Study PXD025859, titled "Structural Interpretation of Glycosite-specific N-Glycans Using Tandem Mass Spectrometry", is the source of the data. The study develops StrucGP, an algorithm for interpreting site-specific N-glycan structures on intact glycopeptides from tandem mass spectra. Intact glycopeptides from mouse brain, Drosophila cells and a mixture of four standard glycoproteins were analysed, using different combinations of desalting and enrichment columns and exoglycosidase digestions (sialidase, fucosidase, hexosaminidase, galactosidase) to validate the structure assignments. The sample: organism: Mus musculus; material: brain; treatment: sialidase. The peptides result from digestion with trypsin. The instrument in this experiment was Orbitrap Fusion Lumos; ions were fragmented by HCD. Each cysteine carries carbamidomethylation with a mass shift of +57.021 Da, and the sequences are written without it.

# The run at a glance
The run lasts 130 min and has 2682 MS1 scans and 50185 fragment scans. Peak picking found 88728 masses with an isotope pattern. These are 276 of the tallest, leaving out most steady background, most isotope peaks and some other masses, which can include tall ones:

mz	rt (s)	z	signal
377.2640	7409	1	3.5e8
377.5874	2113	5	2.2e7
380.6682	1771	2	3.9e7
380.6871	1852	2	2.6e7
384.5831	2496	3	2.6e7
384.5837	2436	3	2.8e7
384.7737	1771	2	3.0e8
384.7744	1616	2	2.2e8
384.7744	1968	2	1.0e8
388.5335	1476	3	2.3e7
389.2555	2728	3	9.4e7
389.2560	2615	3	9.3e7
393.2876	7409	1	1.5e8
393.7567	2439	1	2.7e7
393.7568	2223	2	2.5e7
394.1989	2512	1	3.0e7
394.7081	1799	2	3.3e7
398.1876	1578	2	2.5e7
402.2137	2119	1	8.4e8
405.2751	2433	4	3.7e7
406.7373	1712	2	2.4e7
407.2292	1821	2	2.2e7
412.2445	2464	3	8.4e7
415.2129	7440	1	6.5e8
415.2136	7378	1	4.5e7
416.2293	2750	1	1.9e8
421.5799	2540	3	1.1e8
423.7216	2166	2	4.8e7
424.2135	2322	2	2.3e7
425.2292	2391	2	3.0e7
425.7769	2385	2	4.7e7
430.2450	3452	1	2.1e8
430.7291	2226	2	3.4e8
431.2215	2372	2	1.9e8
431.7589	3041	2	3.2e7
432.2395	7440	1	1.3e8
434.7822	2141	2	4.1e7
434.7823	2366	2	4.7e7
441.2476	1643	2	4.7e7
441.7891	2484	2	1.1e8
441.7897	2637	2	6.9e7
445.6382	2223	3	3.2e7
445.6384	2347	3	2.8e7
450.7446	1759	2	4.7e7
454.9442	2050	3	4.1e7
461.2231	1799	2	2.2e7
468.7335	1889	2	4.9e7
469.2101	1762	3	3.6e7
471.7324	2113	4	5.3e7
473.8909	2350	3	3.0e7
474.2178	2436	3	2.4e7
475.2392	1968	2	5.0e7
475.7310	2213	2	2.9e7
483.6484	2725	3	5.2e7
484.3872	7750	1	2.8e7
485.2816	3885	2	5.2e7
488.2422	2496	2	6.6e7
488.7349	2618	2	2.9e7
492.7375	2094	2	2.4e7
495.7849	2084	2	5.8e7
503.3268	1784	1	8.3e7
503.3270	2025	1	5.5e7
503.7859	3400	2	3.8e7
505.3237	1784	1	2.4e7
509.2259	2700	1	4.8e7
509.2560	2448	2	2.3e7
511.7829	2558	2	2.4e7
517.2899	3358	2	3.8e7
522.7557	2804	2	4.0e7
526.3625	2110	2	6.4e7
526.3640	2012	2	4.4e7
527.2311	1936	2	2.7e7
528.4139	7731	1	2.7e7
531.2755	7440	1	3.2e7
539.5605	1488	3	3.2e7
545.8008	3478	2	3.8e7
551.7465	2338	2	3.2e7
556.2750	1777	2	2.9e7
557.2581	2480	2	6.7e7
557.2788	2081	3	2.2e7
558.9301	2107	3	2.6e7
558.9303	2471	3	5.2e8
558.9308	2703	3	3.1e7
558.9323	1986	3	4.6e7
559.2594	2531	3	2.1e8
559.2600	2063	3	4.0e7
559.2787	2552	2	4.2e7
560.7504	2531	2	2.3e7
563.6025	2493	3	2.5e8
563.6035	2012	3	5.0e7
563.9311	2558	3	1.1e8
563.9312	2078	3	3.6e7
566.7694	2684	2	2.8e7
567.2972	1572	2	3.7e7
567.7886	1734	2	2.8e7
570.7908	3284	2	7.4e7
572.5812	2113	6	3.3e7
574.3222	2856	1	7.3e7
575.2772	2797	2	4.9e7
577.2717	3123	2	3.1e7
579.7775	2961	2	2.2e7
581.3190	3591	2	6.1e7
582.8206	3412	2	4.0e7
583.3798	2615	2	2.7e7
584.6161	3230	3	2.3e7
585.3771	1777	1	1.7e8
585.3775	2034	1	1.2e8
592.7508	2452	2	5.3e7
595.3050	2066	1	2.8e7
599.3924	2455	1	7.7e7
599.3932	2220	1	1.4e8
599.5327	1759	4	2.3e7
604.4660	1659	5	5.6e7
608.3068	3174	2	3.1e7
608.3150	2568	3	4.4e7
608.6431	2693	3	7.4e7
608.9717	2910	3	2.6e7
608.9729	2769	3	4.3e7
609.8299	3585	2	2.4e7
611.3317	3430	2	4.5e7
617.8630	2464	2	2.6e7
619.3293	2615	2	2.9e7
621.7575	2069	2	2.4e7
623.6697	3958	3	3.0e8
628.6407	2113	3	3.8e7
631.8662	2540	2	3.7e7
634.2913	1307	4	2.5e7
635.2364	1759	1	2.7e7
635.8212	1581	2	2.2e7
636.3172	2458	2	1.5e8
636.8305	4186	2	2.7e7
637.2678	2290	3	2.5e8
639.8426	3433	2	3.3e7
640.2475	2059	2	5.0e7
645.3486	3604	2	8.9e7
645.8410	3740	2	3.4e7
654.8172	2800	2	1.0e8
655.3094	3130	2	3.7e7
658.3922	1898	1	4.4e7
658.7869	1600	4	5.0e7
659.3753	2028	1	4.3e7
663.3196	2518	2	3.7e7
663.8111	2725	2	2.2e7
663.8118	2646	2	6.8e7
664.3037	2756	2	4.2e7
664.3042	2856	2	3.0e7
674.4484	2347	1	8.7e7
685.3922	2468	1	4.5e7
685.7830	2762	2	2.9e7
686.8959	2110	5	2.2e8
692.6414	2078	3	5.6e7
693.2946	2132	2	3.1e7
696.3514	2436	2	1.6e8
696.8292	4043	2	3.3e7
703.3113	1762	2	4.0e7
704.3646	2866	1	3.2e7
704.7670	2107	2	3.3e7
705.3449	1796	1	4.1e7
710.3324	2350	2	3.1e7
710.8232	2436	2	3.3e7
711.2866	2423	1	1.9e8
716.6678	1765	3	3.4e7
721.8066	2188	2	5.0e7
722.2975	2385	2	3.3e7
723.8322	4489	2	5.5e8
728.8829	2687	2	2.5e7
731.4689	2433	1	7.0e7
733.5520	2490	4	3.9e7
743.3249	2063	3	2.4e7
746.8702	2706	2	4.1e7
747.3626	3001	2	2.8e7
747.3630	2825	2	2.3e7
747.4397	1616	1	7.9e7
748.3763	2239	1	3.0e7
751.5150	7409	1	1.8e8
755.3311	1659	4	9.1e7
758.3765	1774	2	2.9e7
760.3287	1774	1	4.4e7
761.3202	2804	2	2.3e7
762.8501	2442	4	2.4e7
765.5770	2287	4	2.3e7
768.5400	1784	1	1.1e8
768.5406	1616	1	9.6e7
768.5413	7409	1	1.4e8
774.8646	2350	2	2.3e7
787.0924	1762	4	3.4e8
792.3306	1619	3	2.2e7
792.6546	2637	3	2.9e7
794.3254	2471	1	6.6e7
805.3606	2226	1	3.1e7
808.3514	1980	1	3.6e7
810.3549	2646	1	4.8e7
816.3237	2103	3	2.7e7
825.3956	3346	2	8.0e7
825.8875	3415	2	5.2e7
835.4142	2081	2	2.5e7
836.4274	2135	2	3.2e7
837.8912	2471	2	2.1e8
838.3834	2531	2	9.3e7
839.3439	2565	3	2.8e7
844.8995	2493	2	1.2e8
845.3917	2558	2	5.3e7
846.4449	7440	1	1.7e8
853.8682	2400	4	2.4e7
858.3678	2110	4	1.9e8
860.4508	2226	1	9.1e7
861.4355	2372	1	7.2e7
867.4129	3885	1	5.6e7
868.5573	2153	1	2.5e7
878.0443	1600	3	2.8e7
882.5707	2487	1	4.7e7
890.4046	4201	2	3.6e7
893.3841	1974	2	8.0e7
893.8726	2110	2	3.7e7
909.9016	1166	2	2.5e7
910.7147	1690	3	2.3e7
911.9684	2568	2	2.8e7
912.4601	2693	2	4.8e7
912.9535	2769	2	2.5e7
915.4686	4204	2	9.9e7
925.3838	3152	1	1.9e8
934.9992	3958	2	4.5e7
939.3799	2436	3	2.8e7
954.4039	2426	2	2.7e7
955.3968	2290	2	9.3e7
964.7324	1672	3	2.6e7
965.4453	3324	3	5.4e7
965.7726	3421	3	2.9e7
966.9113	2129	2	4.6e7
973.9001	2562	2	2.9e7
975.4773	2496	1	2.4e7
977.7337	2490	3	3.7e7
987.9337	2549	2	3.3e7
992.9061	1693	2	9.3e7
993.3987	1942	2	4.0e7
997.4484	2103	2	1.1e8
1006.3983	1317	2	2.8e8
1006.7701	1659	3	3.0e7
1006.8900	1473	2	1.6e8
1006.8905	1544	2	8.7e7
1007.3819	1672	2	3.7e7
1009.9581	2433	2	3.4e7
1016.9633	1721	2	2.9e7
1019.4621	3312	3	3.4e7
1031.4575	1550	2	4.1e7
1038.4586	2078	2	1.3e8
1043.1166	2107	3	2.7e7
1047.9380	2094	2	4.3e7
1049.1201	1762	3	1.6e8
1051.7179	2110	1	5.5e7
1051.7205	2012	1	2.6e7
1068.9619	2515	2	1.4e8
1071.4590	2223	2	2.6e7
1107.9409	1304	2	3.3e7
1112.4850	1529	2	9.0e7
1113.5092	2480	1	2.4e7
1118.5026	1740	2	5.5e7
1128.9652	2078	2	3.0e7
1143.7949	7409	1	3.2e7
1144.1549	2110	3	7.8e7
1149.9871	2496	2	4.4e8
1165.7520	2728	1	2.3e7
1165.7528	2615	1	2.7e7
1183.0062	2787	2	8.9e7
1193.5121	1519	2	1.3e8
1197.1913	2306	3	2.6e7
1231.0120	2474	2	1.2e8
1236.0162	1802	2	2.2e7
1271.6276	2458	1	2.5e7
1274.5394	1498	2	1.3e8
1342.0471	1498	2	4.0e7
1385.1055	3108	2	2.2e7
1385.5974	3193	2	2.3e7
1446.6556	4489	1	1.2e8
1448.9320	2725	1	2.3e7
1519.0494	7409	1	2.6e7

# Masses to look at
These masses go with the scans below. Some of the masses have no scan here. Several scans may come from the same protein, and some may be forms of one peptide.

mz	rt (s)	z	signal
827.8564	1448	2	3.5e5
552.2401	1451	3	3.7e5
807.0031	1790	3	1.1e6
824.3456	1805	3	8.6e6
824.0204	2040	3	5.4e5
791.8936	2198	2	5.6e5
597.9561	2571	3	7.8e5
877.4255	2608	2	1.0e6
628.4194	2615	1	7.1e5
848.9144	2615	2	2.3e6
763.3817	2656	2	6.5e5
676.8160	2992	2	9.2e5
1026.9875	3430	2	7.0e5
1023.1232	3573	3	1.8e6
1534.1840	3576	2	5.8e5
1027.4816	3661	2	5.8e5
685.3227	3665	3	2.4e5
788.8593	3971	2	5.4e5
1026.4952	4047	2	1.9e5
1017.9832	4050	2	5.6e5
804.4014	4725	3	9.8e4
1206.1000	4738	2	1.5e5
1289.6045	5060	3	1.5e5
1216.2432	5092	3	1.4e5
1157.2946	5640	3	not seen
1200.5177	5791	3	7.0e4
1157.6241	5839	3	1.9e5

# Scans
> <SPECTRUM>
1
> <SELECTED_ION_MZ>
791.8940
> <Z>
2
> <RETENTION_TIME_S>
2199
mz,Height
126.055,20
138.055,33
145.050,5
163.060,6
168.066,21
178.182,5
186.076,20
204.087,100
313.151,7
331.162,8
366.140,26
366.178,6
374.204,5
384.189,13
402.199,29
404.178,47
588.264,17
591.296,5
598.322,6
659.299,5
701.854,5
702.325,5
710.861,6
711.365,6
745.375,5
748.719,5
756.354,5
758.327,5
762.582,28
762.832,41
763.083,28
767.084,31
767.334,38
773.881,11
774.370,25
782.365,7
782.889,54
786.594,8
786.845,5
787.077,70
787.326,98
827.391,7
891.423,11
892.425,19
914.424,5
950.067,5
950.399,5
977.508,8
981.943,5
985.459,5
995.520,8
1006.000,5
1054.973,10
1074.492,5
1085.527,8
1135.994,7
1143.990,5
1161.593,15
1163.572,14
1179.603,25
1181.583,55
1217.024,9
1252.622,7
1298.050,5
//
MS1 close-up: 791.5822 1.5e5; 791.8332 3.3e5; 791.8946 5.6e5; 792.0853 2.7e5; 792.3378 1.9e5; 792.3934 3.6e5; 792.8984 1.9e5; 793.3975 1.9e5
Peak annotations:
m/z 404.178: y5
m/z 588.264: y7 +PS
m/z 659.299: y8 +A
m/z 827.391: y10 +PA
m/z 914.424: y11 +S
m/z 985.459: y12 +A
m/z 1181.583: y14 +PV
m/z 1252.622: y15 +A
m/z 331.162: b4
m/z 402.199: b5 +A
m/z 598.322: b7 +PV
m/z 995.520: b12
m/z 1179.603: b14 +PS
m/z 1163.572: y14-18
m/z 313.151: b4-18
m/z 384.189: b5-18
m/z 977.508: b12-18
m/z 1161.593: b14-18
m/z 374.204: a5
m/z 782.889: prec-18^2
Best match: ASTAAPVASPAAPSPGSSG
P(correct): 0.90
Source protein: Synapsin-1 (Syn1, O88935)

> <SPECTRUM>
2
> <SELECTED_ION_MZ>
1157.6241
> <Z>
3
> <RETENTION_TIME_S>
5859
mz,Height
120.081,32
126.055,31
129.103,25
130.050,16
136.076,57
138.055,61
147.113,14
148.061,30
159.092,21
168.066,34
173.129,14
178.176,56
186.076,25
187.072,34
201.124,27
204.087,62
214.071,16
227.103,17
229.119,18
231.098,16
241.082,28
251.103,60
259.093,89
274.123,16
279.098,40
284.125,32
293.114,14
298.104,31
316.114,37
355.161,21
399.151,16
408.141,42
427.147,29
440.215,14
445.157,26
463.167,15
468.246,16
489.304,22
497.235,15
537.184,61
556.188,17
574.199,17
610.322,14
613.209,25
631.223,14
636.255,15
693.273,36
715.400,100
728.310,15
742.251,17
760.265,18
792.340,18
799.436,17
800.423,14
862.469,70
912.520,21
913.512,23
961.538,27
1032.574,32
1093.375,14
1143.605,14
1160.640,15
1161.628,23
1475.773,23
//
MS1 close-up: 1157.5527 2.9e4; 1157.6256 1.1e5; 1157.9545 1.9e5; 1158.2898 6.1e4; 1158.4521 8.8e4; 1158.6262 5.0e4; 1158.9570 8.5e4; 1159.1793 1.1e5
Peak annotations:
m/z 147.113: y1 +K
m/z 489.304: y5
m/z 715.400: y7 +PE
m/z 862.469: y8 +F
m/z 961.538: y9 +V
m/z 1032.574: y10 +A
m/z 1161.628: y11 +Q[Deamidated]
m/z 1475.773: y14 +SQV
m/z 799.436: b7
m/z 912.520: b8 +I
m/z 129.103: y1-18
m/z 1143.605: y11-18
m/z 468.246: b4-17
m/z 284.125: int(GPE)
m/z 355.161: int(PEGA)
m/z 440.215: int(PEGGV)
m/z 120.081: imm F
Best match: IKQDSNLIGPEGGVLSSTVVSQVQ[Deamidated]AVFPEGALTK at M+1
P(correct): 0.85
Source protein: Ankyrin-2 (Ank2, Q8C8R3)

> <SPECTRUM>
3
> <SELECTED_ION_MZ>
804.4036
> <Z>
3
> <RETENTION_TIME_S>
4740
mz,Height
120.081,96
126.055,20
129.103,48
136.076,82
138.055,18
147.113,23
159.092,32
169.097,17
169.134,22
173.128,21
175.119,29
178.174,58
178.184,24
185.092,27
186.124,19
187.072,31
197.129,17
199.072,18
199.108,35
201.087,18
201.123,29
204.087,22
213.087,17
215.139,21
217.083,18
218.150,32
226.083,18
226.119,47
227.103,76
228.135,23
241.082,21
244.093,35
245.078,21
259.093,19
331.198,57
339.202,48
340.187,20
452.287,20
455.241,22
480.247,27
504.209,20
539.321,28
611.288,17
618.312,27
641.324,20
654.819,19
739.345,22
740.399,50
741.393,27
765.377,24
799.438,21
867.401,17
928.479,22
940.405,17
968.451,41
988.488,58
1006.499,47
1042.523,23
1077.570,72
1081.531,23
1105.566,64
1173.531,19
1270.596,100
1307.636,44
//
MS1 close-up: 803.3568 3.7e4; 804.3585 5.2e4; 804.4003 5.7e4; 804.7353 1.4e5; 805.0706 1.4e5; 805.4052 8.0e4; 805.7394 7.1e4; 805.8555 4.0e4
Peak annotations:
m/z 147.113: y1 +K
m/z 331.198: y3 +PS
m/z 618.312: y6 +SAE
m/z 765.377: y7 +F
m/z 1173.531: y11
m/z 1270.596: y12 +P
m/z 226.119: b2 +PQ
m/z 339.202: b3 +I
m/z 452.287: b4 +I
m/z 539.321: b5 +S
m/z 799.438: b7 +PY
m/z 928.479: b8 +E
m/z 1042.523: b9 +N
m/z 129.103: y1-18
m/z 504.209: int(PYEN)
m/z 120.081: imm F
m/z 136.076: imm Y
Best match: PQIISPYENVPSSSFFSAEPSK
P(correct): 0.99
Source protein: Ankyrin-2 (Ank2, Q8C8R3)

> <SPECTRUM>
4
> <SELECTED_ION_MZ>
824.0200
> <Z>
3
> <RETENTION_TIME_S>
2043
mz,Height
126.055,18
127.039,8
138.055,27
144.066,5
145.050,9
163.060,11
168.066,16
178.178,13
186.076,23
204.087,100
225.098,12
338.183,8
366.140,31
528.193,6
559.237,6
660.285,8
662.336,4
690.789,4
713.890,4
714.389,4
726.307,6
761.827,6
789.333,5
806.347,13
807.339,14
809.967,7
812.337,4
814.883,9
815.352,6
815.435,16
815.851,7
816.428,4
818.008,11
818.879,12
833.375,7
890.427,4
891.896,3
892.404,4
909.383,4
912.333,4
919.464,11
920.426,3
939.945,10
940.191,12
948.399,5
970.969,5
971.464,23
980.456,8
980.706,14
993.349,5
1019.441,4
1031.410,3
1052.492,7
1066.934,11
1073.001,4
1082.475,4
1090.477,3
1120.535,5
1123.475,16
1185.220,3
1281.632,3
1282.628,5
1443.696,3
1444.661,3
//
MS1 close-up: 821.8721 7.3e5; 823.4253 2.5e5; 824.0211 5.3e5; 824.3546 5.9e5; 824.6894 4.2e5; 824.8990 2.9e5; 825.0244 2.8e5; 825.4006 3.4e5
Peak annotations:
m/z 833.375: y8
m/z 948.399: y9 +D
m/z 1019.441: y10 +A
m/z 1090.477: y11 +A
m/z 909.383: y18^2
m/z 1031.410: y20^2 +ED
m/z 1066.934: y21^2 +A
m/z 1123.475: y22^2 +L
m/z 225.098: b2 +SH
m/z 338.183: b3 +L
m/z 690.789: b13^2
m/z 726.307: b14^2 +A
m/z 761.827: b15^2 +A
m/z 818.008: prec-18^3
Best match: SHLAEDSQ[Deamidated]THSADAADGSDGDLNR
P(correct): 0.80
Source protein: Ankyrin-2 (Ank2, Q8C8R3), if the peptide is right

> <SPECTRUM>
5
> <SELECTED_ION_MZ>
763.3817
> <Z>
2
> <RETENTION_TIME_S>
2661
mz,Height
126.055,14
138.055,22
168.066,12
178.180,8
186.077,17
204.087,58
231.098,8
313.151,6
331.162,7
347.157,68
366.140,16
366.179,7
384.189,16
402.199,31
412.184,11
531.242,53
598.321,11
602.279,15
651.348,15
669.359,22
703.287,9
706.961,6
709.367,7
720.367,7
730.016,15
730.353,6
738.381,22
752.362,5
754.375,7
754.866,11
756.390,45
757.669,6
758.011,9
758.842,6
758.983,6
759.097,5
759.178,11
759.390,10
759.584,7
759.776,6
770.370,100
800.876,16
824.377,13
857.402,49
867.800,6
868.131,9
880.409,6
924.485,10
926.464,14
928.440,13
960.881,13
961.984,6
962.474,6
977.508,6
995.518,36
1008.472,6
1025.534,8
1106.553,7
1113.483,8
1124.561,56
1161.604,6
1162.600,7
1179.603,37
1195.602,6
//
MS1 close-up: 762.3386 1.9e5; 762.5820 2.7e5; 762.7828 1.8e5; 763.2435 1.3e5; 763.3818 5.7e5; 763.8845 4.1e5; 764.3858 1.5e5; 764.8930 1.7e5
Against scan 1, the neutral mass is about 57.02 Da lighter. Shared peaks include scan 1's b4, b5, b7, b12 and b14. Moved by the same mass: scan 1's y5 to 347.157 (y4 here), y7 to 531.242 (y6 here), y8 to 602.279 (y7 here), y10 to 770.370 (y9 here), y11 to 857.402 (y10 here).
Peak annotations:
m/z 347.157: y4
m/z 531.242: y6 +PS
m/z 602.279: y7 +A
m/z 770.370: y9 +PA
m/z 857.402: y10 +S
m/z 928.440: y11 +A
m/z 1124.561: y13 +PV
m/z 1195.602: y14 +A
m/z 331.162: b4
m/z 402.199: b5 +A
m/z 598.321: b7 +PV
m/z 669.359: b8 +A
m/z 756.390: b9 +S
m/z 924.485: b11 +PA
m/z 995.518: b12 +A
m/z 1179.603: b14 +PS
m/z 752.362: y9-18
m/z 1106.553: y13-18
m/z 313.151: b4-18
m/z 384.189: b5-18
m/z 651.348: b8-18
m/z 738.381: b9-18
m/z 977.508: b12-18
m/z 754.375: prec-18^2
m/z 754.866: prec-17^2
Best match: ASTAAPVASPAAPSPGSS
P(correct): 0.90
Source protein: Synapsin-1 (Syn1, O88935)

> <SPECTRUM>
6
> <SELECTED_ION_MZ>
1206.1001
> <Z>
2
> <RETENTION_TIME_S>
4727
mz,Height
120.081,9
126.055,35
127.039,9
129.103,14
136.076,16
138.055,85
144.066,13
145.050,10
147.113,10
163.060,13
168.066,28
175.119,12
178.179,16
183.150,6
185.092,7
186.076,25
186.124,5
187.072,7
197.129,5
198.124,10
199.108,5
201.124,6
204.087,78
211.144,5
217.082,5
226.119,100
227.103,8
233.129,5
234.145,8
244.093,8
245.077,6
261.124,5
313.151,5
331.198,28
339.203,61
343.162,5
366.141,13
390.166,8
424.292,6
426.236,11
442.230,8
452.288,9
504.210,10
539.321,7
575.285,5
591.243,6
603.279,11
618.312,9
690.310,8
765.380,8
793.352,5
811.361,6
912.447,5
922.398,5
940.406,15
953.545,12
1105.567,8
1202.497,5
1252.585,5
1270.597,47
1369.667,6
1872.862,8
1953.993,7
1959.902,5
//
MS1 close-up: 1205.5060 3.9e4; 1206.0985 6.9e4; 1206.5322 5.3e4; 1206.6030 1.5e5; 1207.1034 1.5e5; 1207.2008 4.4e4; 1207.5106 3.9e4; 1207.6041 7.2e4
Same neutral mass as scan 3, in a different charge state and at about the same time. The peaks in common include scan 3's b3, b4, b5, y1, y3, y6, y7 and y12.
Peak annotations:
m/z 147.113: y1 +K
m/z 234.145: y2 +S
m/z 331.198: y3 +P
m/z 618.312: y6 +SAE
m/z 765.380: y7 +F
m/z 912.447: y8 +F
m/z 1270.597: y12
m/z 1369.667: y13 +V
m/z 1872.862: y17
m/z 1959.902: y18 +S
m/z 226.119: b2 +PQ
m/z 339.203: b3 +I
m/z 452.288: b4 +I
m/z 539.321: b5 +S
m/z 129.103: y1-18
m/z 442.230: y4-18
m/z 1252.585: y12-18
m/z 198.124: a2
m/z 424.292: a4
m/z 343.162: int(ENV)
m/z 390.166: int(PYE)
m/z 504.210: int(PYEN)
m/z 603.279: int(PYENV)
m/z 120.081: imm F
m/z 136.076: imm Y
Best match: PQIISPYENVPSSSFFSAEPSK
P(correct): 0.99
Source protein: Ankyrin-2 (Ank2, Q8C8R3)

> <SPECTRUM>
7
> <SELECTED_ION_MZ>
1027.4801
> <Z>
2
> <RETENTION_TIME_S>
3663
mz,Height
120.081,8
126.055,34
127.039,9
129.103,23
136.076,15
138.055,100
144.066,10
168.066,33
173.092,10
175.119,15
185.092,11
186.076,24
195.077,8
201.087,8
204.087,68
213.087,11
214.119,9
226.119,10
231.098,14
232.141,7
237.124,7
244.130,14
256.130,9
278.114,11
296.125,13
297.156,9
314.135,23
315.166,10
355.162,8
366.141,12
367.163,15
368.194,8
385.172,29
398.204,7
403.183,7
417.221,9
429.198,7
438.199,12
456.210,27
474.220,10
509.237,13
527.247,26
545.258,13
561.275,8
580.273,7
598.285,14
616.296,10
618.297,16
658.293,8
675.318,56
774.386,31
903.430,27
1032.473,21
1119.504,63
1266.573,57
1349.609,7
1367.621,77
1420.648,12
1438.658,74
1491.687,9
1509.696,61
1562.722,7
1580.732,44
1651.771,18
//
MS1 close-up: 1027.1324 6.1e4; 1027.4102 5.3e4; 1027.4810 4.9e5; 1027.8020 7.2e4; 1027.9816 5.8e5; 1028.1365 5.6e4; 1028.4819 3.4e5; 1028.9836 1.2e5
Peak annotations:
m/z 175.119: y1 +R
m/z 232.141: y2 +G
m/z 417.221: y5 +GGA
m/z 561.275: y7 +GS
m/z 618.297: y8 +G
m/z 675.318: y9 +G
m/z 774.386: y10 +V
m/z 903.430: y11 +Q[Deamidated]
m/z 1032.473: y12 +E
m/z 1119.504: y13 +S
m/z 1266.573: y14 +F
m/z 1367.621: y15 +T
m/z 1438.658: y16 +A
m/z 1509.696: y17 +A
m/z 1580.732: y18 +A
m/z 1651.771: y19 +A
m/z 231.098: b2 +Q[Deamidated]T
m/z 403.183: b4 +TA
m/z 474.220: b5 +A
m/z 545.258: b6 +A
m/z 616.296: b7 +A
m/z 658.293: y9-17
m/z 1349.609: y15-18
m/z 1420.648: y16-18
m/z 1491.687: y17-18
m/z 1562.722: y18-18
m/z 213.087: b2-18
m/z 314.135: b3-18
m/z 385.172: b4-18
m/z 456.210: b5-18
m/z 527.247: b6-18
m/z 598.285: b7-18
m/z 173.092: int(TA)
m/z 214.119: int(AAA)
m/z 226.119: int(TAA-18)
m/z 244.130: int(TAA)
m/z 315.166: int(TAAA)
m/z 120.081: imm F
Best match: Q[Deamidated]TTAAAAATFSEQ[Deamidated]VGGGSGGAGR
P(correct): 0.99
Source protein: Synapsin-1 (Syn1, O88935)

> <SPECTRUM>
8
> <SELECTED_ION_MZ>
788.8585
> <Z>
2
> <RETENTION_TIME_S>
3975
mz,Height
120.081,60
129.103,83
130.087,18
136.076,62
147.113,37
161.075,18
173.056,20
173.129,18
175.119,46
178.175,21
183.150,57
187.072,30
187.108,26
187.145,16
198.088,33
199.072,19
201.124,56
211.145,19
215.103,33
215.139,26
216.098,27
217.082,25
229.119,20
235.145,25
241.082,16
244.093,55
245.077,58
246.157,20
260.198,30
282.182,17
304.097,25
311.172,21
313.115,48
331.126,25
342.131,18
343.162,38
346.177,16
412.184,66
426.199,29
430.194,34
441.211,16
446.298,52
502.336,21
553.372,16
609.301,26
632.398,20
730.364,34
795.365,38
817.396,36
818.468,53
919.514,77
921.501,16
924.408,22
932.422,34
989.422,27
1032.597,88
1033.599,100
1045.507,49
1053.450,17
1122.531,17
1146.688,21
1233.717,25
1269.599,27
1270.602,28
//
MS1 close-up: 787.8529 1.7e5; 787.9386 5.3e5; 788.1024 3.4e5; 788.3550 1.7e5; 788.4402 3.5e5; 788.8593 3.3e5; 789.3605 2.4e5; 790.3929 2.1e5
Peak annotations:
m/z 147.113: y1 +K
m/z 730.364: y6
m/z 817.396: y7 +S
m/z 932.422: y8 +D
m/z 1045.507: y9 +L
m/z 304.097: b3 +GMD
m/z 129.103: y1-18
m/z 130.087: y1-17
m/z 161.075: a2
Best match: GMDEVLDSPEDLEK
P(correct): 0.90
Source protein: Ankyrin-2 (Ank2, Q8C8R3)

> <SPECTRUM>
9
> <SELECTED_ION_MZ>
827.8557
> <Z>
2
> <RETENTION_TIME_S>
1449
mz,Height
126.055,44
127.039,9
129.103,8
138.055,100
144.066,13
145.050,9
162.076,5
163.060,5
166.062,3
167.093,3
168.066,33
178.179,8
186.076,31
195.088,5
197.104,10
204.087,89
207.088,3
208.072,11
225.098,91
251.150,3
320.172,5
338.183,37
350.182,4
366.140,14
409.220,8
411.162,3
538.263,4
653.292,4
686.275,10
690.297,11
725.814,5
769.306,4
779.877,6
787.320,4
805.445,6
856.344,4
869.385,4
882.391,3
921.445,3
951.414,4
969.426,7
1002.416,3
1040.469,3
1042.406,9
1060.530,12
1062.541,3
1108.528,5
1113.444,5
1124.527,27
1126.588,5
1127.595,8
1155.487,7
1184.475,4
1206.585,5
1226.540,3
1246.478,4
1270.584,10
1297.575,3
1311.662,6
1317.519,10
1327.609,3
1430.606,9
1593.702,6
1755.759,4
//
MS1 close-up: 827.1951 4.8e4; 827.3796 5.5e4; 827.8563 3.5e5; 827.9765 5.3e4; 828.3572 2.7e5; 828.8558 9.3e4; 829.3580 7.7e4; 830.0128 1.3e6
Peak annotations:
m/z 686.275: y7
m/z 787.320: y8 +T
m/z 1002.416: y10 +SQ
m/z 1246.478: y12 +ED
m/z 1317.519: y13 +A
m/z 1430.606: y14 +L
m/z 225.098: b2 +SH
m/z 338.183: b3 +L
m/z 409.220: b4 +A
m/z 538.263: b5 +E
m/z 653.292: b6 +D
m/z 969.426: b9 +SQT
m/z 690.297: b13^2
m/z 725.814: b14^2 +A
m/z 769.306: y8-18
m/z 207.088: b2-18
m/z 320.172: b3-18
m/z 951.414: b9-18
m/z 197.104: a2
m/z 411.162: int(HSAD)
Best match: SHLAEDSQTHSADAAD
P(correct): 0.99
Source protein: Ankyrin-2 (Ank2, Q8C8R3)

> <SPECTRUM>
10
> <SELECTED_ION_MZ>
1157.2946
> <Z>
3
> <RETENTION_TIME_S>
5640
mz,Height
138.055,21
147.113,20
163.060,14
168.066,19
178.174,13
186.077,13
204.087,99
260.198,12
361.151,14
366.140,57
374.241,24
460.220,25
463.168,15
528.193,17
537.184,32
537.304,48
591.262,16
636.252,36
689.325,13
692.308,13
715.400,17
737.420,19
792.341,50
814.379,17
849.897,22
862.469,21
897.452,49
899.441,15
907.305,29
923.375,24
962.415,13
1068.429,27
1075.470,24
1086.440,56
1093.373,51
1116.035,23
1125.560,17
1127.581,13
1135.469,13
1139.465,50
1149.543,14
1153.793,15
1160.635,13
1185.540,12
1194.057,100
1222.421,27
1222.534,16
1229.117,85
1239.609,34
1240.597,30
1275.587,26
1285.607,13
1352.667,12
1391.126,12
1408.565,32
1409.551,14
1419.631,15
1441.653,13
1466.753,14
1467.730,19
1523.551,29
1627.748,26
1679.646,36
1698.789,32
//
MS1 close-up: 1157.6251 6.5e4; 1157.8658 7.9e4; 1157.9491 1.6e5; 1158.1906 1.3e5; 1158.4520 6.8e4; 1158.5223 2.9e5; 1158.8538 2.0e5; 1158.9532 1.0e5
Peak annotations:
m/z 147.113: y1 +K
m/z 715.400: y7
m/z 862.469: y8 +F
m/z 1160.635: y11 +QAV
Best match: IKQDSNLIGPEGGVLSSTVVSQVQAVFPEGALTK at M+1
P(correct): 0.40
Competing matches: IKQDSNLIGPEGGVLSSTVVSQ[Deamidated]VQAVFPEGALTK - 0.05
Source protein: Ankyrin-2 (Ank2, Q8C8R3), if the peptide is right

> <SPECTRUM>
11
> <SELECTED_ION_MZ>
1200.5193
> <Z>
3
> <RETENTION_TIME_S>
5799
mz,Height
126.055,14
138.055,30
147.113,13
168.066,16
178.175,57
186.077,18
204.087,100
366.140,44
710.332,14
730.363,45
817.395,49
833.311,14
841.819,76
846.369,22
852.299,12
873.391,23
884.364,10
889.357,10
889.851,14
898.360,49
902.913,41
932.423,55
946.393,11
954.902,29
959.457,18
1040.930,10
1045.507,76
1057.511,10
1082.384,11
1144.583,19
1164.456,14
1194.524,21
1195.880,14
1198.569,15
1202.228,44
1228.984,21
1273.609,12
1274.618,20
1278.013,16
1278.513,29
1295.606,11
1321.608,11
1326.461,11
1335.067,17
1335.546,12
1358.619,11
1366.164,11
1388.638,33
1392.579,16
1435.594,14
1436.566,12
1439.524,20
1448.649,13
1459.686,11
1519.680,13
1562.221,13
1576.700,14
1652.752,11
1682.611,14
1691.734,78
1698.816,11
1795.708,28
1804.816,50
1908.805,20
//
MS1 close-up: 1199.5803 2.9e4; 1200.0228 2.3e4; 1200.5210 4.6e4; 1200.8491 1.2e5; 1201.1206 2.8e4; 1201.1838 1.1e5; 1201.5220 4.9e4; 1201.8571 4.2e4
Relative to scan 8, this peptide measures about 2022.83 Da heavier. The peaks in common include scan 8's y1, y6, y7, y8 and y9.
Peak annotations:
m/z 147.113: y1 +K
m/z 730.363: y6
m/z 817.395: y7 +S
m/z 932.423: y8 +D
m/z 1045.507: y9 +L
m/z 1144.583: y10 +V
m/z 1273.609: y11 +E
m/z 1388.638: y12 +D
m/z 1519.680: y13 +M
m/z 1576.700: y14 +G
m/z 1691.734: y15 +N[Deamidated]
m/z 846.369: y15^2
m/z 1804.816: y16 +L
m/z 902.913: y16^2
m/z 959.457: y17^2 +I
m/z 852.299: b6
m/z 1082.384: b8 +TE
m/z 1326.461: b10 +DE
m/z 1439.524: b11 +L
m/z 1682.611: b13 +NE
m/z 841.819: b13^2
m/z 1795.708: b14 +I
m/z 898.360: b14^2
m/z 1908.805: b15 +L
m/z 954.902: b15^2
m/z 1040.930: b17^2 +N[Deamidated]G
m/z 1278.013: b21^2
m/z 1435.594: b24^2 +LDS
m/z 833.311: b13-17^2
m/z 889.357: b14-18^2
m/z 889.851: b14-17^2
m/z 946.393: b15-17^2
m/z 1194.524: prec-18^3
m/z 1278.513: b21^2 M+1
Best match: EHFCDYTEDELNEILN[Deamidated]GMDEVLDSPEDLEK
P(correct): 0.98
Source protein: Ankyrin-2 (Ank2, Q8C8R3)

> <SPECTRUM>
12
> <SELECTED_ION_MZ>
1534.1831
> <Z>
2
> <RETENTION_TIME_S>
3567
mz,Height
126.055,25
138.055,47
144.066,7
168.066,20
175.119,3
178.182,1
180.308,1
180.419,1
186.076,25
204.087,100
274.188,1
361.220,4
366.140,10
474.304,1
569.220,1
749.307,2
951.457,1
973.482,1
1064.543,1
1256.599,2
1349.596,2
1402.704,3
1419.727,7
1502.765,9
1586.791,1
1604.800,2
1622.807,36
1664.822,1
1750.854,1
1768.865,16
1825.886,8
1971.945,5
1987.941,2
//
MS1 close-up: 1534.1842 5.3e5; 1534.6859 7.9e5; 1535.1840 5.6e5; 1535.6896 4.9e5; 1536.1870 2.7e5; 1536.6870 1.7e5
Peak annotations:
m/z 175.119: y1 +R
m/z 274.188: y2 +V
m/z 361.220: y3 +S
m/z 474.304: y4 +I
m/z 138.055: HexNAc fragment
m/z 144.066: HexNAc fragment
m/z 168.066: HexNAc-2H2O
m/z 186.076: HexNAc-H2O
m/z 204.087: HexNAc
m/z 366.140: HexHexNAc
m/z 1419.727: Y0
m/z 1622.807: Y1
m/z 1768.865: Y1+Fuc
m/z 1825.886: Y2
m/z 1971.945: Y2+Fuc
m/z 1987.941: Y3
Best match: GETASLLCN[Glycan:HexNAc5Hex3Fuc1]ISVR
P(correct): 0.90
Source protein: Immunoglobulin superfamily member 8 (Igsf8, Q8R366)

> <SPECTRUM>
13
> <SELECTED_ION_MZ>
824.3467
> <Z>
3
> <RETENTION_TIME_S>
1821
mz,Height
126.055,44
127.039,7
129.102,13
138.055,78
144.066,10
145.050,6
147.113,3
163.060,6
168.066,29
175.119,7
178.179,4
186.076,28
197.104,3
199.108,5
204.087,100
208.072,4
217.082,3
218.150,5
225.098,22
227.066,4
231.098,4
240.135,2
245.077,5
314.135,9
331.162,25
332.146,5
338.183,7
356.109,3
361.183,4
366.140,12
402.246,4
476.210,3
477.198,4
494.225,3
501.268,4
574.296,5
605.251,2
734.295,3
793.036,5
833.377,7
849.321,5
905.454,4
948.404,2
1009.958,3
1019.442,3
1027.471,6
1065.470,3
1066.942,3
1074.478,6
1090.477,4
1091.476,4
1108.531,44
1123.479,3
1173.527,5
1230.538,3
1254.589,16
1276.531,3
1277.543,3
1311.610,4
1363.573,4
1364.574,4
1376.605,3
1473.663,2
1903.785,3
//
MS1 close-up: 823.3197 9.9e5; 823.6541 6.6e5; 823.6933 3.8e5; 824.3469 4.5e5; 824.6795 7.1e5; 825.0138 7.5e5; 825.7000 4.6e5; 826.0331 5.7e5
Peak annotations:
m/z 175.119: y1 +R
m/z 402.246: y3 +LN
m/z 574.296: y5 +GD
m/z 833.377: y8 +GSD
m/z 948.404: y9 +D
m/z 1019.442: y10 +A
m/z 1090.477: y11 +A
m/z 1276.531: y13 +AD
m/z 1363.573: y14 +S
m/z 1066.942: y21^2
m/z 1123.479: y22^2 +L
m/z 225.098: b2 +SH
m/z 338.183: b3 +L
m/z 477.198: b9-17^2
m/z 197.104: a2
m/z 1091.476: y11 M+1
m/z 1277.543: y13 M+1
m/z 1364.574: y14 M+1
Best match: SHLAEDSQ[Deamidated]THSADAADGSDGDLNR at M+1
P(correct): 0.30
Source protein: Ankyrin-2 (Ank2, Q8C8R3), if the peptide is right

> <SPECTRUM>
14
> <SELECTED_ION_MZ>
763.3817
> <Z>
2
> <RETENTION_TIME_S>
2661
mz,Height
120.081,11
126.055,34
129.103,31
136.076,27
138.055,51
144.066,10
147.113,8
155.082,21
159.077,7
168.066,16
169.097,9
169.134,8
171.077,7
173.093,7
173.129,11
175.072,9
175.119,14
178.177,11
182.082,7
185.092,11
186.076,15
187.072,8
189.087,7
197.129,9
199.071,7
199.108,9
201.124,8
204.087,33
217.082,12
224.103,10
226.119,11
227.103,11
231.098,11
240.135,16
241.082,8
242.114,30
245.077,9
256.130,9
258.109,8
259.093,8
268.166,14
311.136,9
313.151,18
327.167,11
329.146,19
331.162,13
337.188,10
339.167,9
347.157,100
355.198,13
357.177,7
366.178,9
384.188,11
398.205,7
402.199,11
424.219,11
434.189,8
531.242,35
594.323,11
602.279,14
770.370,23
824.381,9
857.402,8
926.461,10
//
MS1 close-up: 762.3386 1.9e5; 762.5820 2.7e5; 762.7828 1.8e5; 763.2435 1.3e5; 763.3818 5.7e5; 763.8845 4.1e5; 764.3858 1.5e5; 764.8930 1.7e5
Same precursor as scan 5 and at about the same time. Shared peaks include scan 5's b4, b5, y4, y6, y7, y9 and y10.
Peak annotations:
m/z 347.157: y4
m/z 434.189: y5 +S
m/z 531.242: y6 +P
m/z 602.279: y7 +A
m/z 770.370: y9 +PA
m/z 857.402: y10 +S
m/z 159.077: b2 +AS
m/z 331.162: b4 +TA
m/z 402.199: b5 +A
m/z 175.072: y2-18
m/z 329.146: y4-18
m/z 242.114: b3-18
m/z 313.151: b4-18
m/z 384.188: b5-18
m/z 240.135: int(AAP)
m/z 256.130: int(ASP)
m/z 268.166: int(APV)
m/z 327.167: int(ASPA)
m/z 337.188: int(PAAP)
m/z 339.167: int(PSPG)
m/z 355.198: int(PVAS)
m/z 424.219: int(PAAPS)
Best match: ASTAAPVASPAAPSPGSS
P(correct): 0.99
Source protein: Synapsin-1 (Syn1, O88935)

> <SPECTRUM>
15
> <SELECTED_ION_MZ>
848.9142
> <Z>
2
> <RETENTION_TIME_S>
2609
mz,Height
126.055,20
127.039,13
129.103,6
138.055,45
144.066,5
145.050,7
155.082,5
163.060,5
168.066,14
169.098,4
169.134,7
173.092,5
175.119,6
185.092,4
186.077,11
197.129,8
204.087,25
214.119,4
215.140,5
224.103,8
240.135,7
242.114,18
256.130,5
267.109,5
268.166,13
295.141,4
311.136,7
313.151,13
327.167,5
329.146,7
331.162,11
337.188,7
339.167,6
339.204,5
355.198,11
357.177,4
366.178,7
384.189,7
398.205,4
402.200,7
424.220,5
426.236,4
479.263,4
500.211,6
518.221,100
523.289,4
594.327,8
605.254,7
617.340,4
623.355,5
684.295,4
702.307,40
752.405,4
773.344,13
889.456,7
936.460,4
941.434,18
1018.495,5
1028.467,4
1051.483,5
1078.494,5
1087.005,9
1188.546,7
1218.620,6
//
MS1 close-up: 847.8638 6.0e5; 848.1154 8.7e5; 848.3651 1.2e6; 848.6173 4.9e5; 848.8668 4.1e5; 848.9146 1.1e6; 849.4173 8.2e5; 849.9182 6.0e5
Relative to scan 1, this peptide measures about 114.04 Da heavier. The peaks in common include scan 1's b4 and b5. Shifted by that mass: scan 1's y5 to 518.221 (y7 here), y7 to 702.307 (y9 here), y8 to 773.344 (y10 here), y10 to 941.434 (y12 here), y11 to 1028.467 (y13 here).
Peak annotations:
m/z 518.221: y7
m/z 605.254: y8 +S
m/z 702.307: y9 +P
m/z 773.344: y10 +A
m/z 941.434: y12 +PA
m/z 1028.467: y13 +S
m/z 331.162: b4
m/z 402.200: b5 +A
m/z 500.211: y7-18
m/z 684.295: y9-18
m/z 242.114: b3-18
m/z 313.151: b4-18
m/z 384.189: b5-18
m/z 240.135: int(AAP)
m/z 256.130: int(ASP)
m/z 268.166: int(APV)
m/z 327.167: int(ASPA)
m/z 329.146: int(SPGS)
m/z 337.188: int(PAAP)
m/z 339.167: int(PSPG)
m/z 339.204: int(AAPV)
m/z 355.198: int(PVAS)
m/z 424.220: int(PAAPS)
m/z 523.289: int(PVASPA)
Best match: ASTAAPVASPAAPSPGSSGGG
P(correct): 0.90
Source protein: Synapsin-1 (Syn1, O88935)

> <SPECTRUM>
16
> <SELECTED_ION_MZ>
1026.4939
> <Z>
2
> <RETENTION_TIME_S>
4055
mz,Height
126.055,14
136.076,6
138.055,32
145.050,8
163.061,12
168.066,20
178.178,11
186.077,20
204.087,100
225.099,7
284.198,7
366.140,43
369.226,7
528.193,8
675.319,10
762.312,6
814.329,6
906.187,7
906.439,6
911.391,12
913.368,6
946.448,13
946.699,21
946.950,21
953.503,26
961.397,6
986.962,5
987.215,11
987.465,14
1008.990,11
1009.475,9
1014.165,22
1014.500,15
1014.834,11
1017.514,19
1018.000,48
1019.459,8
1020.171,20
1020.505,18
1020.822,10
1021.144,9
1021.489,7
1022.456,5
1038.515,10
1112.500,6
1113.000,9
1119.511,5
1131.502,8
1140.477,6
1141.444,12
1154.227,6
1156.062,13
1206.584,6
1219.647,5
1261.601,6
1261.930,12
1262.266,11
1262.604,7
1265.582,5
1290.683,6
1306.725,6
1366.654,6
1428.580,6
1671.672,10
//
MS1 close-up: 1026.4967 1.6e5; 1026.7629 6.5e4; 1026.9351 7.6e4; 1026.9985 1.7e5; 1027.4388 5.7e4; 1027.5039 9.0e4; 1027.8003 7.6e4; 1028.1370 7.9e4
Peak annotations:
m/z 675.319: y9
m/z 1265.582: y14
m/z 1366.654: y15 +T
m/z 1021.489: b11
Best match: QTTAAAAATFSEQVGGGSGGAGR
P(correct): 0.60
Source protein: Synapsin-1 (Syn1, O88935), if the peptide is right

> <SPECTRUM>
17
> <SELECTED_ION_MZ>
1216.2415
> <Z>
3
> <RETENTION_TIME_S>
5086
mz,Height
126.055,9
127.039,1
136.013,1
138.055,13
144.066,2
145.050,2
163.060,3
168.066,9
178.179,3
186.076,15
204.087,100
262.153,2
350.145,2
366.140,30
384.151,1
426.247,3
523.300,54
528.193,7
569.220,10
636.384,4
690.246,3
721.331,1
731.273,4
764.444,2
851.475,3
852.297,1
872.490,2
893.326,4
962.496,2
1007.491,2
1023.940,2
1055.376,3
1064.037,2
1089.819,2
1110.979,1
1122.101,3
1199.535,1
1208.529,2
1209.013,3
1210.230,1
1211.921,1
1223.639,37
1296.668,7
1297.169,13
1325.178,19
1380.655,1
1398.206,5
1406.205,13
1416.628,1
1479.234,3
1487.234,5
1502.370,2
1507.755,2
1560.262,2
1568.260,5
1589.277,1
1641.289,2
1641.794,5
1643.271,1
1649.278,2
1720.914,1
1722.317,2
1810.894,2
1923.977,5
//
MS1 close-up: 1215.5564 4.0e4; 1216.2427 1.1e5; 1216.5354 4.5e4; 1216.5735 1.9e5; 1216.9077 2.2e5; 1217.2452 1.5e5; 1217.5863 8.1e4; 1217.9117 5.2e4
Peak annotations:
m/z 426.247: y4
m/z 523.300: y5 +P
m/z 262.153: y5^2
m/z 636.384: y6 +L
m/z 764.444: y8 +GA
m/z 851.475: y9 +S
m/z 138.055: HexNAc fragment
m/z 144.066: HexNAc fragment
m/z 168.066: HexNAc-2H2O
m/z 186.076: HexNAc-H2O
m/z 204.087: HexNAc
m/z 366.140: HexHexNAc
m/z 528.193: Hex2HexNAc
m/z 1122.101: Y0^2
m/z 1223.639: Y1^2
m/z 1296.668: Y1+Fuc^2
m/z 1325.178: Y2^2
m/z 1398.206: Y2+Fuc^2
m/z 1406.205: Y3^2
m/z 1487.234: Y4^2
m/z 1568.260: Y5^2
m/z 1297.169: Y1+Fuc^2 M+1
Best match: IGPGEPLELLCN[Glycan:HexNAc3Hex4Fuc1]VSGALPPPGR
P(correct): 0.90
Source protein: Immunoglobulin superfamily member 8 (Igsf8, Q8R366)

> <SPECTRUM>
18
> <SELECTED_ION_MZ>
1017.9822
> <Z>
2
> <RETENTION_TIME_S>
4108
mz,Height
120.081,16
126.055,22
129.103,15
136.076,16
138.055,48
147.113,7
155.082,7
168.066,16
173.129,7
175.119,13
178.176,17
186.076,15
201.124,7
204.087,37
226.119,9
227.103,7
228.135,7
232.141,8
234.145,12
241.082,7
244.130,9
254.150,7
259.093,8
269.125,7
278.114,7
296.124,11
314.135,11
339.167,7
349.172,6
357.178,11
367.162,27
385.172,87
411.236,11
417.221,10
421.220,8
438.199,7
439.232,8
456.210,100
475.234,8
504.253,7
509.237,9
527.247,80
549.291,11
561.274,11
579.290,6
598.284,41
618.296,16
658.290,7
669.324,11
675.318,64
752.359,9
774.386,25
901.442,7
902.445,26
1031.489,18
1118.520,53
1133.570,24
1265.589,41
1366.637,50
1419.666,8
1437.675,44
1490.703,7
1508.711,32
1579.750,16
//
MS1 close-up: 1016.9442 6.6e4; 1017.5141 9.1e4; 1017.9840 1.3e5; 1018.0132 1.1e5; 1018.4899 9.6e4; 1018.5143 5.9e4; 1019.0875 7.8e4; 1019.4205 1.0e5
Against scan 7, this peptide measures about 19.00 Da lighter. Recurring here: scan 7's y1, y2, y5, y7, y8, y9 and y10.
Peak annotations:
m/z 175.119: y1 +R
m/z 232.141: y2 +G
m/z 417.221: y5 +GGA
m/z 504.253: y6 +S
m/z 561.274: y7 +G
m/z 618.296: y8 +G
m/z 675.318: y9 +G
m/z 774.386: y10 +V
m/z 902.445: y11 +Q
m/z 1031.489: y12 +E
m/z 1118.520: y13 +S
m/z 1265.589: y14 +F
m/z 1366.637: y15 +T
m/z 1437.675: y16 +A
m/z 1508.711: y17 +A
m/z 1579.750: y18 +A
m/z 314.135: b3 +[Gln->pyro-Glu]-QTT
m/z 385.172: b4 +A
m/z 456.210: b5 +A
m/z 527.247: b6 +A
m/z 598.284: b7 +A
m/z 669.324: b8 +A
m/z 658.290: y9-17
m/z 1419.666: y16-18
m/z 1490.703: y17-18
m/z 296.124: b3-18
m/z 367.162: b4-18
m/z 438.199: b5-18
m/z 509.237: b6-18
m/z 752.359: b9-18
m/z 357.178: a4
m/z 226.119: int(TAA-18)
m/z 228.135: int(QV)
m/z 244.130: int(TAA)
m/z 120.081: imm F
Best match: [Gln->pyro-Glu]-QTTAAAAATFSEQVGGGSGGAGR
P(correct): 0.99
Source protein: Synapsin-1 (Syn1, O88935)

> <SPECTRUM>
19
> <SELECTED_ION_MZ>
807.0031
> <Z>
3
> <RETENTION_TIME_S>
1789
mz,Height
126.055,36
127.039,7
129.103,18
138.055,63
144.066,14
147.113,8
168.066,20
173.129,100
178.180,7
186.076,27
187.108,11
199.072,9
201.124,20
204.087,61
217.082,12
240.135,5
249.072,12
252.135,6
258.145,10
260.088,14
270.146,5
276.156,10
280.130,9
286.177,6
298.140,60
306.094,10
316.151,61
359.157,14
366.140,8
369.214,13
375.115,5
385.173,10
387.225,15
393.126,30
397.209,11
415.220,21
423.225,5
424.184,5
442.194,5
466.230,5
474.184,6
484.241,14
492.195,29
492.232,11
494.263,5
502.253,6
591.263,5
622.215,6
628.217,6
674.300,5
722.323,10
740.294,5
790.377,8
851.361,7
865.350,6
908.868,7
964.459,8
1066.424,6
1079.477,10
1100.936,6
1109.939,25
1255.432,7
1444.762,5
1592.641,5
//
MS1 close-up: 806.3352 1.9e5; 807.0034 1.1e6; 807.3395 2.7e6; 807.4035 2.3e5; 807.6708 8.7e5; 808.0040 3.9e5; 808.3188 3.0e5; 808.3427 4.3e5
Peak annotations:
m/z 147.113: y1 +K
m/z 276.156: y2 +Q[Deamidated]
m/z 492.232: y4 +SE
m/z 722.323: y6 +TE
m/z 851.361: y7 +E
m/z 1079.477: y9 +DL
m/z 1592.641: y13
m/z 865.350: y14^2 +H
m/z 908.868: y15^2 +S
m/z 1066.424: y18^2 +GEE
m/z 1109.939: y19^2 +S
m/z 740.294: y19^3
m/z 201.124: b2 +TV
m/z 129.103: y1-18
m/z 258.145: y2-18
m/z 1100.936: y19-18^2
m/z 270.146: b3-18
m/z 173.129: a2
Best match: TVSGEESHCESHDLETESEQ[Deamidated]K
P(correct): 0.99
Source protein: Ankyrin-2 (Ank2, Q8C8R3)

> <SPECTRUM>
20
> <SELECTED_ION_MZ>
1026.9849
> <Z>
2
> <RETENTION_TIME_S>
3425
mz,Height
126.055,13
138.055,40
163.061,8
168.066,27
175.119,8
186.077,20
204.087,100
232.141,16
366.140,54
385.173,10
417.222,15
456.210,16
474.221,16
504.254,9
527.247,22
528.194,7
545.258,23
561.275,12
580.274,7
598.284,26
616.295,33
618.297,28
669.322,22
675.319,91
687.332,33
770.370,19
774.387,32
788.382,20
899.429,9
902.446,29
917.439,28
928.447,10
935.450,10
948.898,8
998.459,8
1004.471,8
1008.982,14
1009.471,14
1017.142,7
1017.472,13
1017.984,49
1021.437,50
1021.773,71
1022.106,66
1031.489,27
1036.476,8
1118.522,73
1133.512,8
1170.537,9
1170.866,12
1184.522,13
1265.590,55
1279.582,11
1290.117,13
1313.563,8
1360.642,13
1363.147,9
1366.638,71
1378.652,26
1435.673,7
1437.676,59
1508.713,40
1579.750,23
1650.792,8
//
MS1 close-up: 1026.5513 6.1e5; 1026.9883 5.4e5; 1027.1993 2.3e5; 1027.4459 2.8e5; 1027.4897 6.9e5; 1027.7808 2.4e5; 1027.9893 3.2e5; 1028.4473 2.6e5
Compared with scan 7, this peptide measures about 0.99 Da lighter. Shared peaks include that scan's b7, y1, y2, y5, y7, y8, y9 and y10. Shifted by that mass: scan 7's y11 to 902.446, y12 to 1031.489, y13 to 1118.522, y14 to 1265.590, y15 to 1366.638.
Peak annotations:
m/z 175.119: y1 +R
m/z 232.141: y2 +G
m/z 417.222: y5 +GGA
m/z 504.254: y6 +S
m/z 561.275: y7 +G
m/z 618.297: y8 +G
m/z 675.319: y9 +G
m/z 774.387: y10 +V
m/z 902.446: y11 +Q
m/z 1031.489: y12 +E
m/z 1118.522: y13 +S
m/z 1265.590: y14 +F
m/z 1366.638: y15 +T
m/z 1437.676: y16 +A
m/z 1508.713: y17 +A
m/z 1579.750: y18 +A
m/z 1650.792: y19 +A
m/z 474.221: b5
m/z 545.258: b6 +A
m/z 616.295: b7 +A
m/z 687.332: b8 +A
m/z 788.382: b9 +T
m/z 935.450: b10 +F
m/z 1279.582: b13 +SEQ
m/z 1378.652: b14 +V
m/z 1435.673: b15 +G
m/z 385.173: b4-18
m/z 456.210: b5-18
m/z 527.247: b6-18
m/z 598.284: b7-18
m/z 669.322: b8-18
m/z 770.370: b9-18
m/z 917.439: b10-18
m/z 1004.471: b11-18
m/z 1133.512: b12-18
m/z 1360.642: b14-18
m/z 1017.984: prec-18^2
Best match: Q[Deamidated]TTAAAAATFSEQVGGGSGGAGR
P(correct): 0.98
Source protein: Synapsin-1 (Syn1, O88935)

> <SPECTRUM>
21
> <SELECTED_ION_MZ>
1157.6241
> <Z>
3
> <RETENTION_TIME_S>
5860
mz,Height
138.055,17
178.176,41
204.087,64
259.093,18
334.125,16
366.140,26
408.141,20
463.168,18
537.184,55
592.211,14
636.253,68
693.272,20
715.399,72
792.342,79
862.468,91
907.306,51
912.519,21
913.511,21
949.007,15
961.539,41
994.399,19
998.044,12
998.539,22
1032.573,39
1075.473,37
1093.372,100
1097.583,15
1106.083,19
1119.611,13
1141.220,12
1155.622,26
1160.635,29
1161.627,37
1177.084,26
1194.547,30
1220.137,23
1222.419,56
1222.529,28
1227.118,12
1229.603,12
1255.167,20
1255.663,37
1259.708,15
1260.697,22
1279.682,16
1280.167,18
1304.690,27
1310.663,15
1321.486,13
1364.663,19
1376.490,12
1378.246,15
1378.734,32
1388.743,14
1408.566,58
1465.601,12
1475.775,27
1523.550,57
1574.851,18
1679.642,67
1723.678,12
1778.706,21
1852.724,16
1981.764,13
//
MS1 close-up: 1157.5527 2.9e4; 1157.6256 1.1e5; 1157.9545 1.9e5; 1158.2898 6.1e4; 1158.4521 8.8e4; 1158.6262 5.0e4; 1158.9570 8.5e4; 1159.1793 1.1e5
Peak annotations:
m/z 715.399: y7
m/z 862.468: y8 +F
m/z 961.539: y9 +V
m/z 1032.573: y10 +A
m/z 1161.627: y11 +Q[Deamidated]
m/z 1260.697: y12 +V
m/z 1388.743: y13 +Q
m/z 1475.775: y14 +S
m/z 1574.851: y15 +V
m/z 1279.682: y26^2
m/z 913.511: b8
m/z 1310.663: b13
m/z 949.007: b19^2
m/z 998.539: b20^2 +V
m/z 1106.083: b22^2 +SQ
m/z 1155.622: b23^2 +V
m/z 1220.137: b24^2 +Q[Deamidated]
m/z 1255.663: b25^2 +A
m/z 1378.734: b27^2 +VF
m/z 1097.583: b22-17^2
Best match: IKQ[Deamidated]DSNLIGPEGGVLSSTVVSQVQ[Deamidated]AVFPEGALTK
P(correct): 0.40
Competing matches: IKQDSN[Deamidated]LIGPEGGVLSSTVVSQVQ[Deamidated]AVFPEGALTK - 0.25
Source protein: Ankyrin-2 (Ank2, Q8C8R3), if the peptide is right

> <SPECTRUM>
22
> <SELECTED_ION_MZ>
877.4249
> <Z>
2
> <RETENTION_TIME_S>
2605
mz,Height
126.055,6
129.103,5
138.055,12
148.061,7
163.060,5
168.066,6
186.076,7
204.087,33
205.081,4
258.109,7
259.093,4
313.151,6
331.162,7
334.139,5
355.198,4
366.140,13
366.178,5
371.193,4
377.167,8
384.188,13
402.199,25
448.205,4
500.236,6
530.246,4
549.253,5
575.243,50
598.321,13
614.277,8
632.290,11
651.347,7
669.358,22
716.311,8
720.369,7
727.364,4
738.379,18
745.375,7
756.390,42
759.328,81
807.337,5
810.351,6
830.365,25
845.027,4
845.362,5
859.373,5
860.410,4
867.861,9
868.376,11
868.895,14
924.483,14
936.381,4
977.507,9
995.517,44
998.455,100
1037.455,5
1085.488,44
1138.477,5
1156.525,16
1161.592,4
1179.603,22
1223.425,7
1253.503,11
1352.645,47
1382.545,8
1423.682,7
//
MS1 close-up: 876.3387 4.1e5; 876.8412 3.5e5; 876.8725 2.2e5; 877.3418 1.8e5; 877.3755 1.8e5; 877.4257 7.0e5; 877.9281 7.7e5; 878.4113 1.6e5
Relative to scan 15, this peptide measures about 57.02 Da heavier. Shared peaks include that scan's b4 and b5. Moved by the same mass: scan 15's y7 to 575.243 (y8 here), y9 to 759.328 (y10 here), y10 to 830.365 (y11 here), y12 to 998.455 (y13 here), y13 to 1085.488 (y14 here).
Peak annotations:
m/z 334.139: y5
m/z 575.243: y8 +PGS
m/z 759.328: y10 +PS
m/z 830.365: y11 +A
m/z 998.455: y13 +PA
m/z 1085.488: y14 +S
m/z 1156.525: y15 +A
m/z 1352.645: y17 +PV
m/z 1423.682: y18 +A
m/z 331.162: b4
m/z 402.199: b5 +A
m/z 598.321: b7 +PV
m/z 669.358: b8 +A
m/z 756.390: b9 +S
m/z 924.483: b11 +PA
m/z 995.517: b12 +A
m/z 1179.603: b14 +PS
m/z 313.151: b4-18
m/z 384.188: b5-18
m/z 651.347: b8-18
m/z 738.379: b9-18
m/z 977.507: b12-18
m/z 1161.592: b14-18
m/z 355.198: int(PVAS)
Best match: ASTAAPVASPAAPSPGSSGGGG
P(correct): 0.90
Source protein: Synapsin-1 (Syn1, O88935)

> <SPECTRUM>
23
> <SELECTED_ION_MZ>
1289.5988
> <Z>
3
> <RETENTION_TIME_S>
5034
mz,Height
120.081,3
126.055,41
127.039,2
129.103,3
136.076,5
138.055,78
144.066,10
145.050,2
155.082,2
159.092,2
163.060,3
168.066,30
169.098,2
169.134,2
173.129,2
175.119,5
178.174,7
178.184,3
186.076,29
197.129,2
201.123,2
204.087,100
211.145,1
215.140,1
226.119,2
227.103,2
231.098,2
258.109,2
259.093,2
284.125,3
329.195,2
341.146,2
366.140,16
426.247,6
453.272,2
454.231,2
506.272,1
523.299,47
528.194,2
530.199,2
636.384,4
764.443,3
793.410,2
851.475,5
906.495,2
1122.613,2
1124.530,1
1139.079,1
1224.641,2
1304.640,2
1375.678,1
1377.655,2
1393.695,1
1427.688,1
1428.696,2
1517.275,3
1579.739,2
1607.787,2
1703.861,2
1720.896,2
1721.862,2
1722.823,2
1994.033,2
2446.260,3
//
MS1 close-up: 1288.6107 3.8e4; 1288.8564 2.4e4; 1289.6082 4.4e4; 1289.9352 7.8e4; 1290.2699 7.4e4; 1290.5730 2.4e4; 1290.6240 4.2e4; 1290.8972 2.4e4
Peak annotations: none
Best match: no confident match

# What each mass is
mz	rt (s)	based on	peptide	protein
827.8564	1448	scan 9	SHLAEDSQTHSADAAD	Ank2
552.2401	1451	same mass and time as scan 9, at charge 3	SHLAEDSQTHSADAAD	Ank2
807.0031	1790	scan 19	TVSGEESHCESHDLETESEQ[Deamidated]K	Ank2
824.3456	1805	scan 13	SHLAEDSQ[Deamidated]THSADAADGSDGDLNR at M+1 (only a guess)	Ank2, if the peptide is right
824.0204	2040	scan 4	SHLAEDSQ[Deamidated]THSADAADGSDGDLNR (uncertain)	Ank2, if the peptide is right
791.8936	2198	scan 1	ASTAAPVASPAAPSPGSSG	Syn1
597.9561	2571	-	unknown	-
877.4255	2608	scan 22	ASTAAPVASPAAPSPGSSGGGG	Syn1
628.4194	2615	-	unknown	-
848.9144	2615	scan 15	ASTAAPVASPAAPSPGSSGGG	Syn1
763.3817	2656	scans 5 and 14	ASTAAPVASPAAPSPGSS	Syn1
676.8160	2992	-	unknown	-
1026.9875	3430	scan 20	Q[Deamidated]TTAAAAATFSEQVGGGSGGAGR	Syn1
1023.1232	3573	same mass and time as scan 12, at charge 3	GETASLLCN[Glycan:HexNAc5Hex3Fuc1]ISVR	Igsf8
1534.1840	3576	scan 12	GETASLLCN[Glycan:HexNAc5Hex3Fuc1]ISVR	Igsf8
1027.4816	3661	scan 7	Q[Deamidated]TTAAAAATFSEQ[Deamidated]VGGGSGGAGR	Syn1
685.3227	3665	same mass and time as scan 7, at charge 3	Q[Deamidated]TTAAAAATFSEQ[Deamidated]VGGGSGGAGR	Syn1
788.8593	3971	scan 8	GMDEVLDSPEDLEK	Ank2
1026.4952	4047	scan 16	QTTAAAAATFSEQVGGGSGGAGR (uncertain)	Syn1, if the peptide is right
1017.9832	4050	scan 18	[Gln->pyro-Glu]-QTTAAAAATFSEQVGGGSGGAGR	Syn1
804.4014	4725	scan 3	PQIISPYENVPSSSFFSAEPSK	Ank2
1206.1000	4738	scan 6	PQIISPYENVPSSSFFSAEPSK	Ank2
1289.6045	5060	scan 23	unknown	-
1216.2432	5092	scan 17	IGPGEPLELLCN[Glycan:HexNAc3Hex4Fuc1]VSGALPPPGR	Igsf8
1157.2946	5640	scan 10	IKQDSNLIGPEGGVLSSTVVSQVQAVFPEGALTK at M+1 (only a guess)	Ank2, if the peptide is right
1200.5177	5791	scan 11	EHFCDYTEDELNEILN[Deamidated]GMDEVLDSPEDLEK	Ank2
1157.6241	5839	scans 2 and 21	IKQDSNLIGPEGGVLSSTVVSQVQ[Deamidated]AVFPEGALTK at M+1	Ank2

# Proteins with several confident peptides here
- Scans 1, 5, 7, 14, 15, 18, 20 and 22: 5 peptides of Synapsin-1 (Syn1, O88935). These scans cover residues 54-75 and 86-108 of its 706 residues. Scan 16 may belong here too.
- Scans 2, 3, 6, 8, 9, 11 and 19: 6 peptides of Ankyrin-2 (Ank2, Q8C8R3). These scans cover residues 1074-1103, 1124-1157, 2701-2716, 2879-2900 and 2937-2957 of its 3898 residues. Scans 4, 10, 13 and 21 may belong here too.
- Scans 12 and 17: 2 peptides of Immunoglobulin superfamily member 8 (Igsf8, Q8R366). These scans cover residues 314-335 and 453-465 of its 611 residues.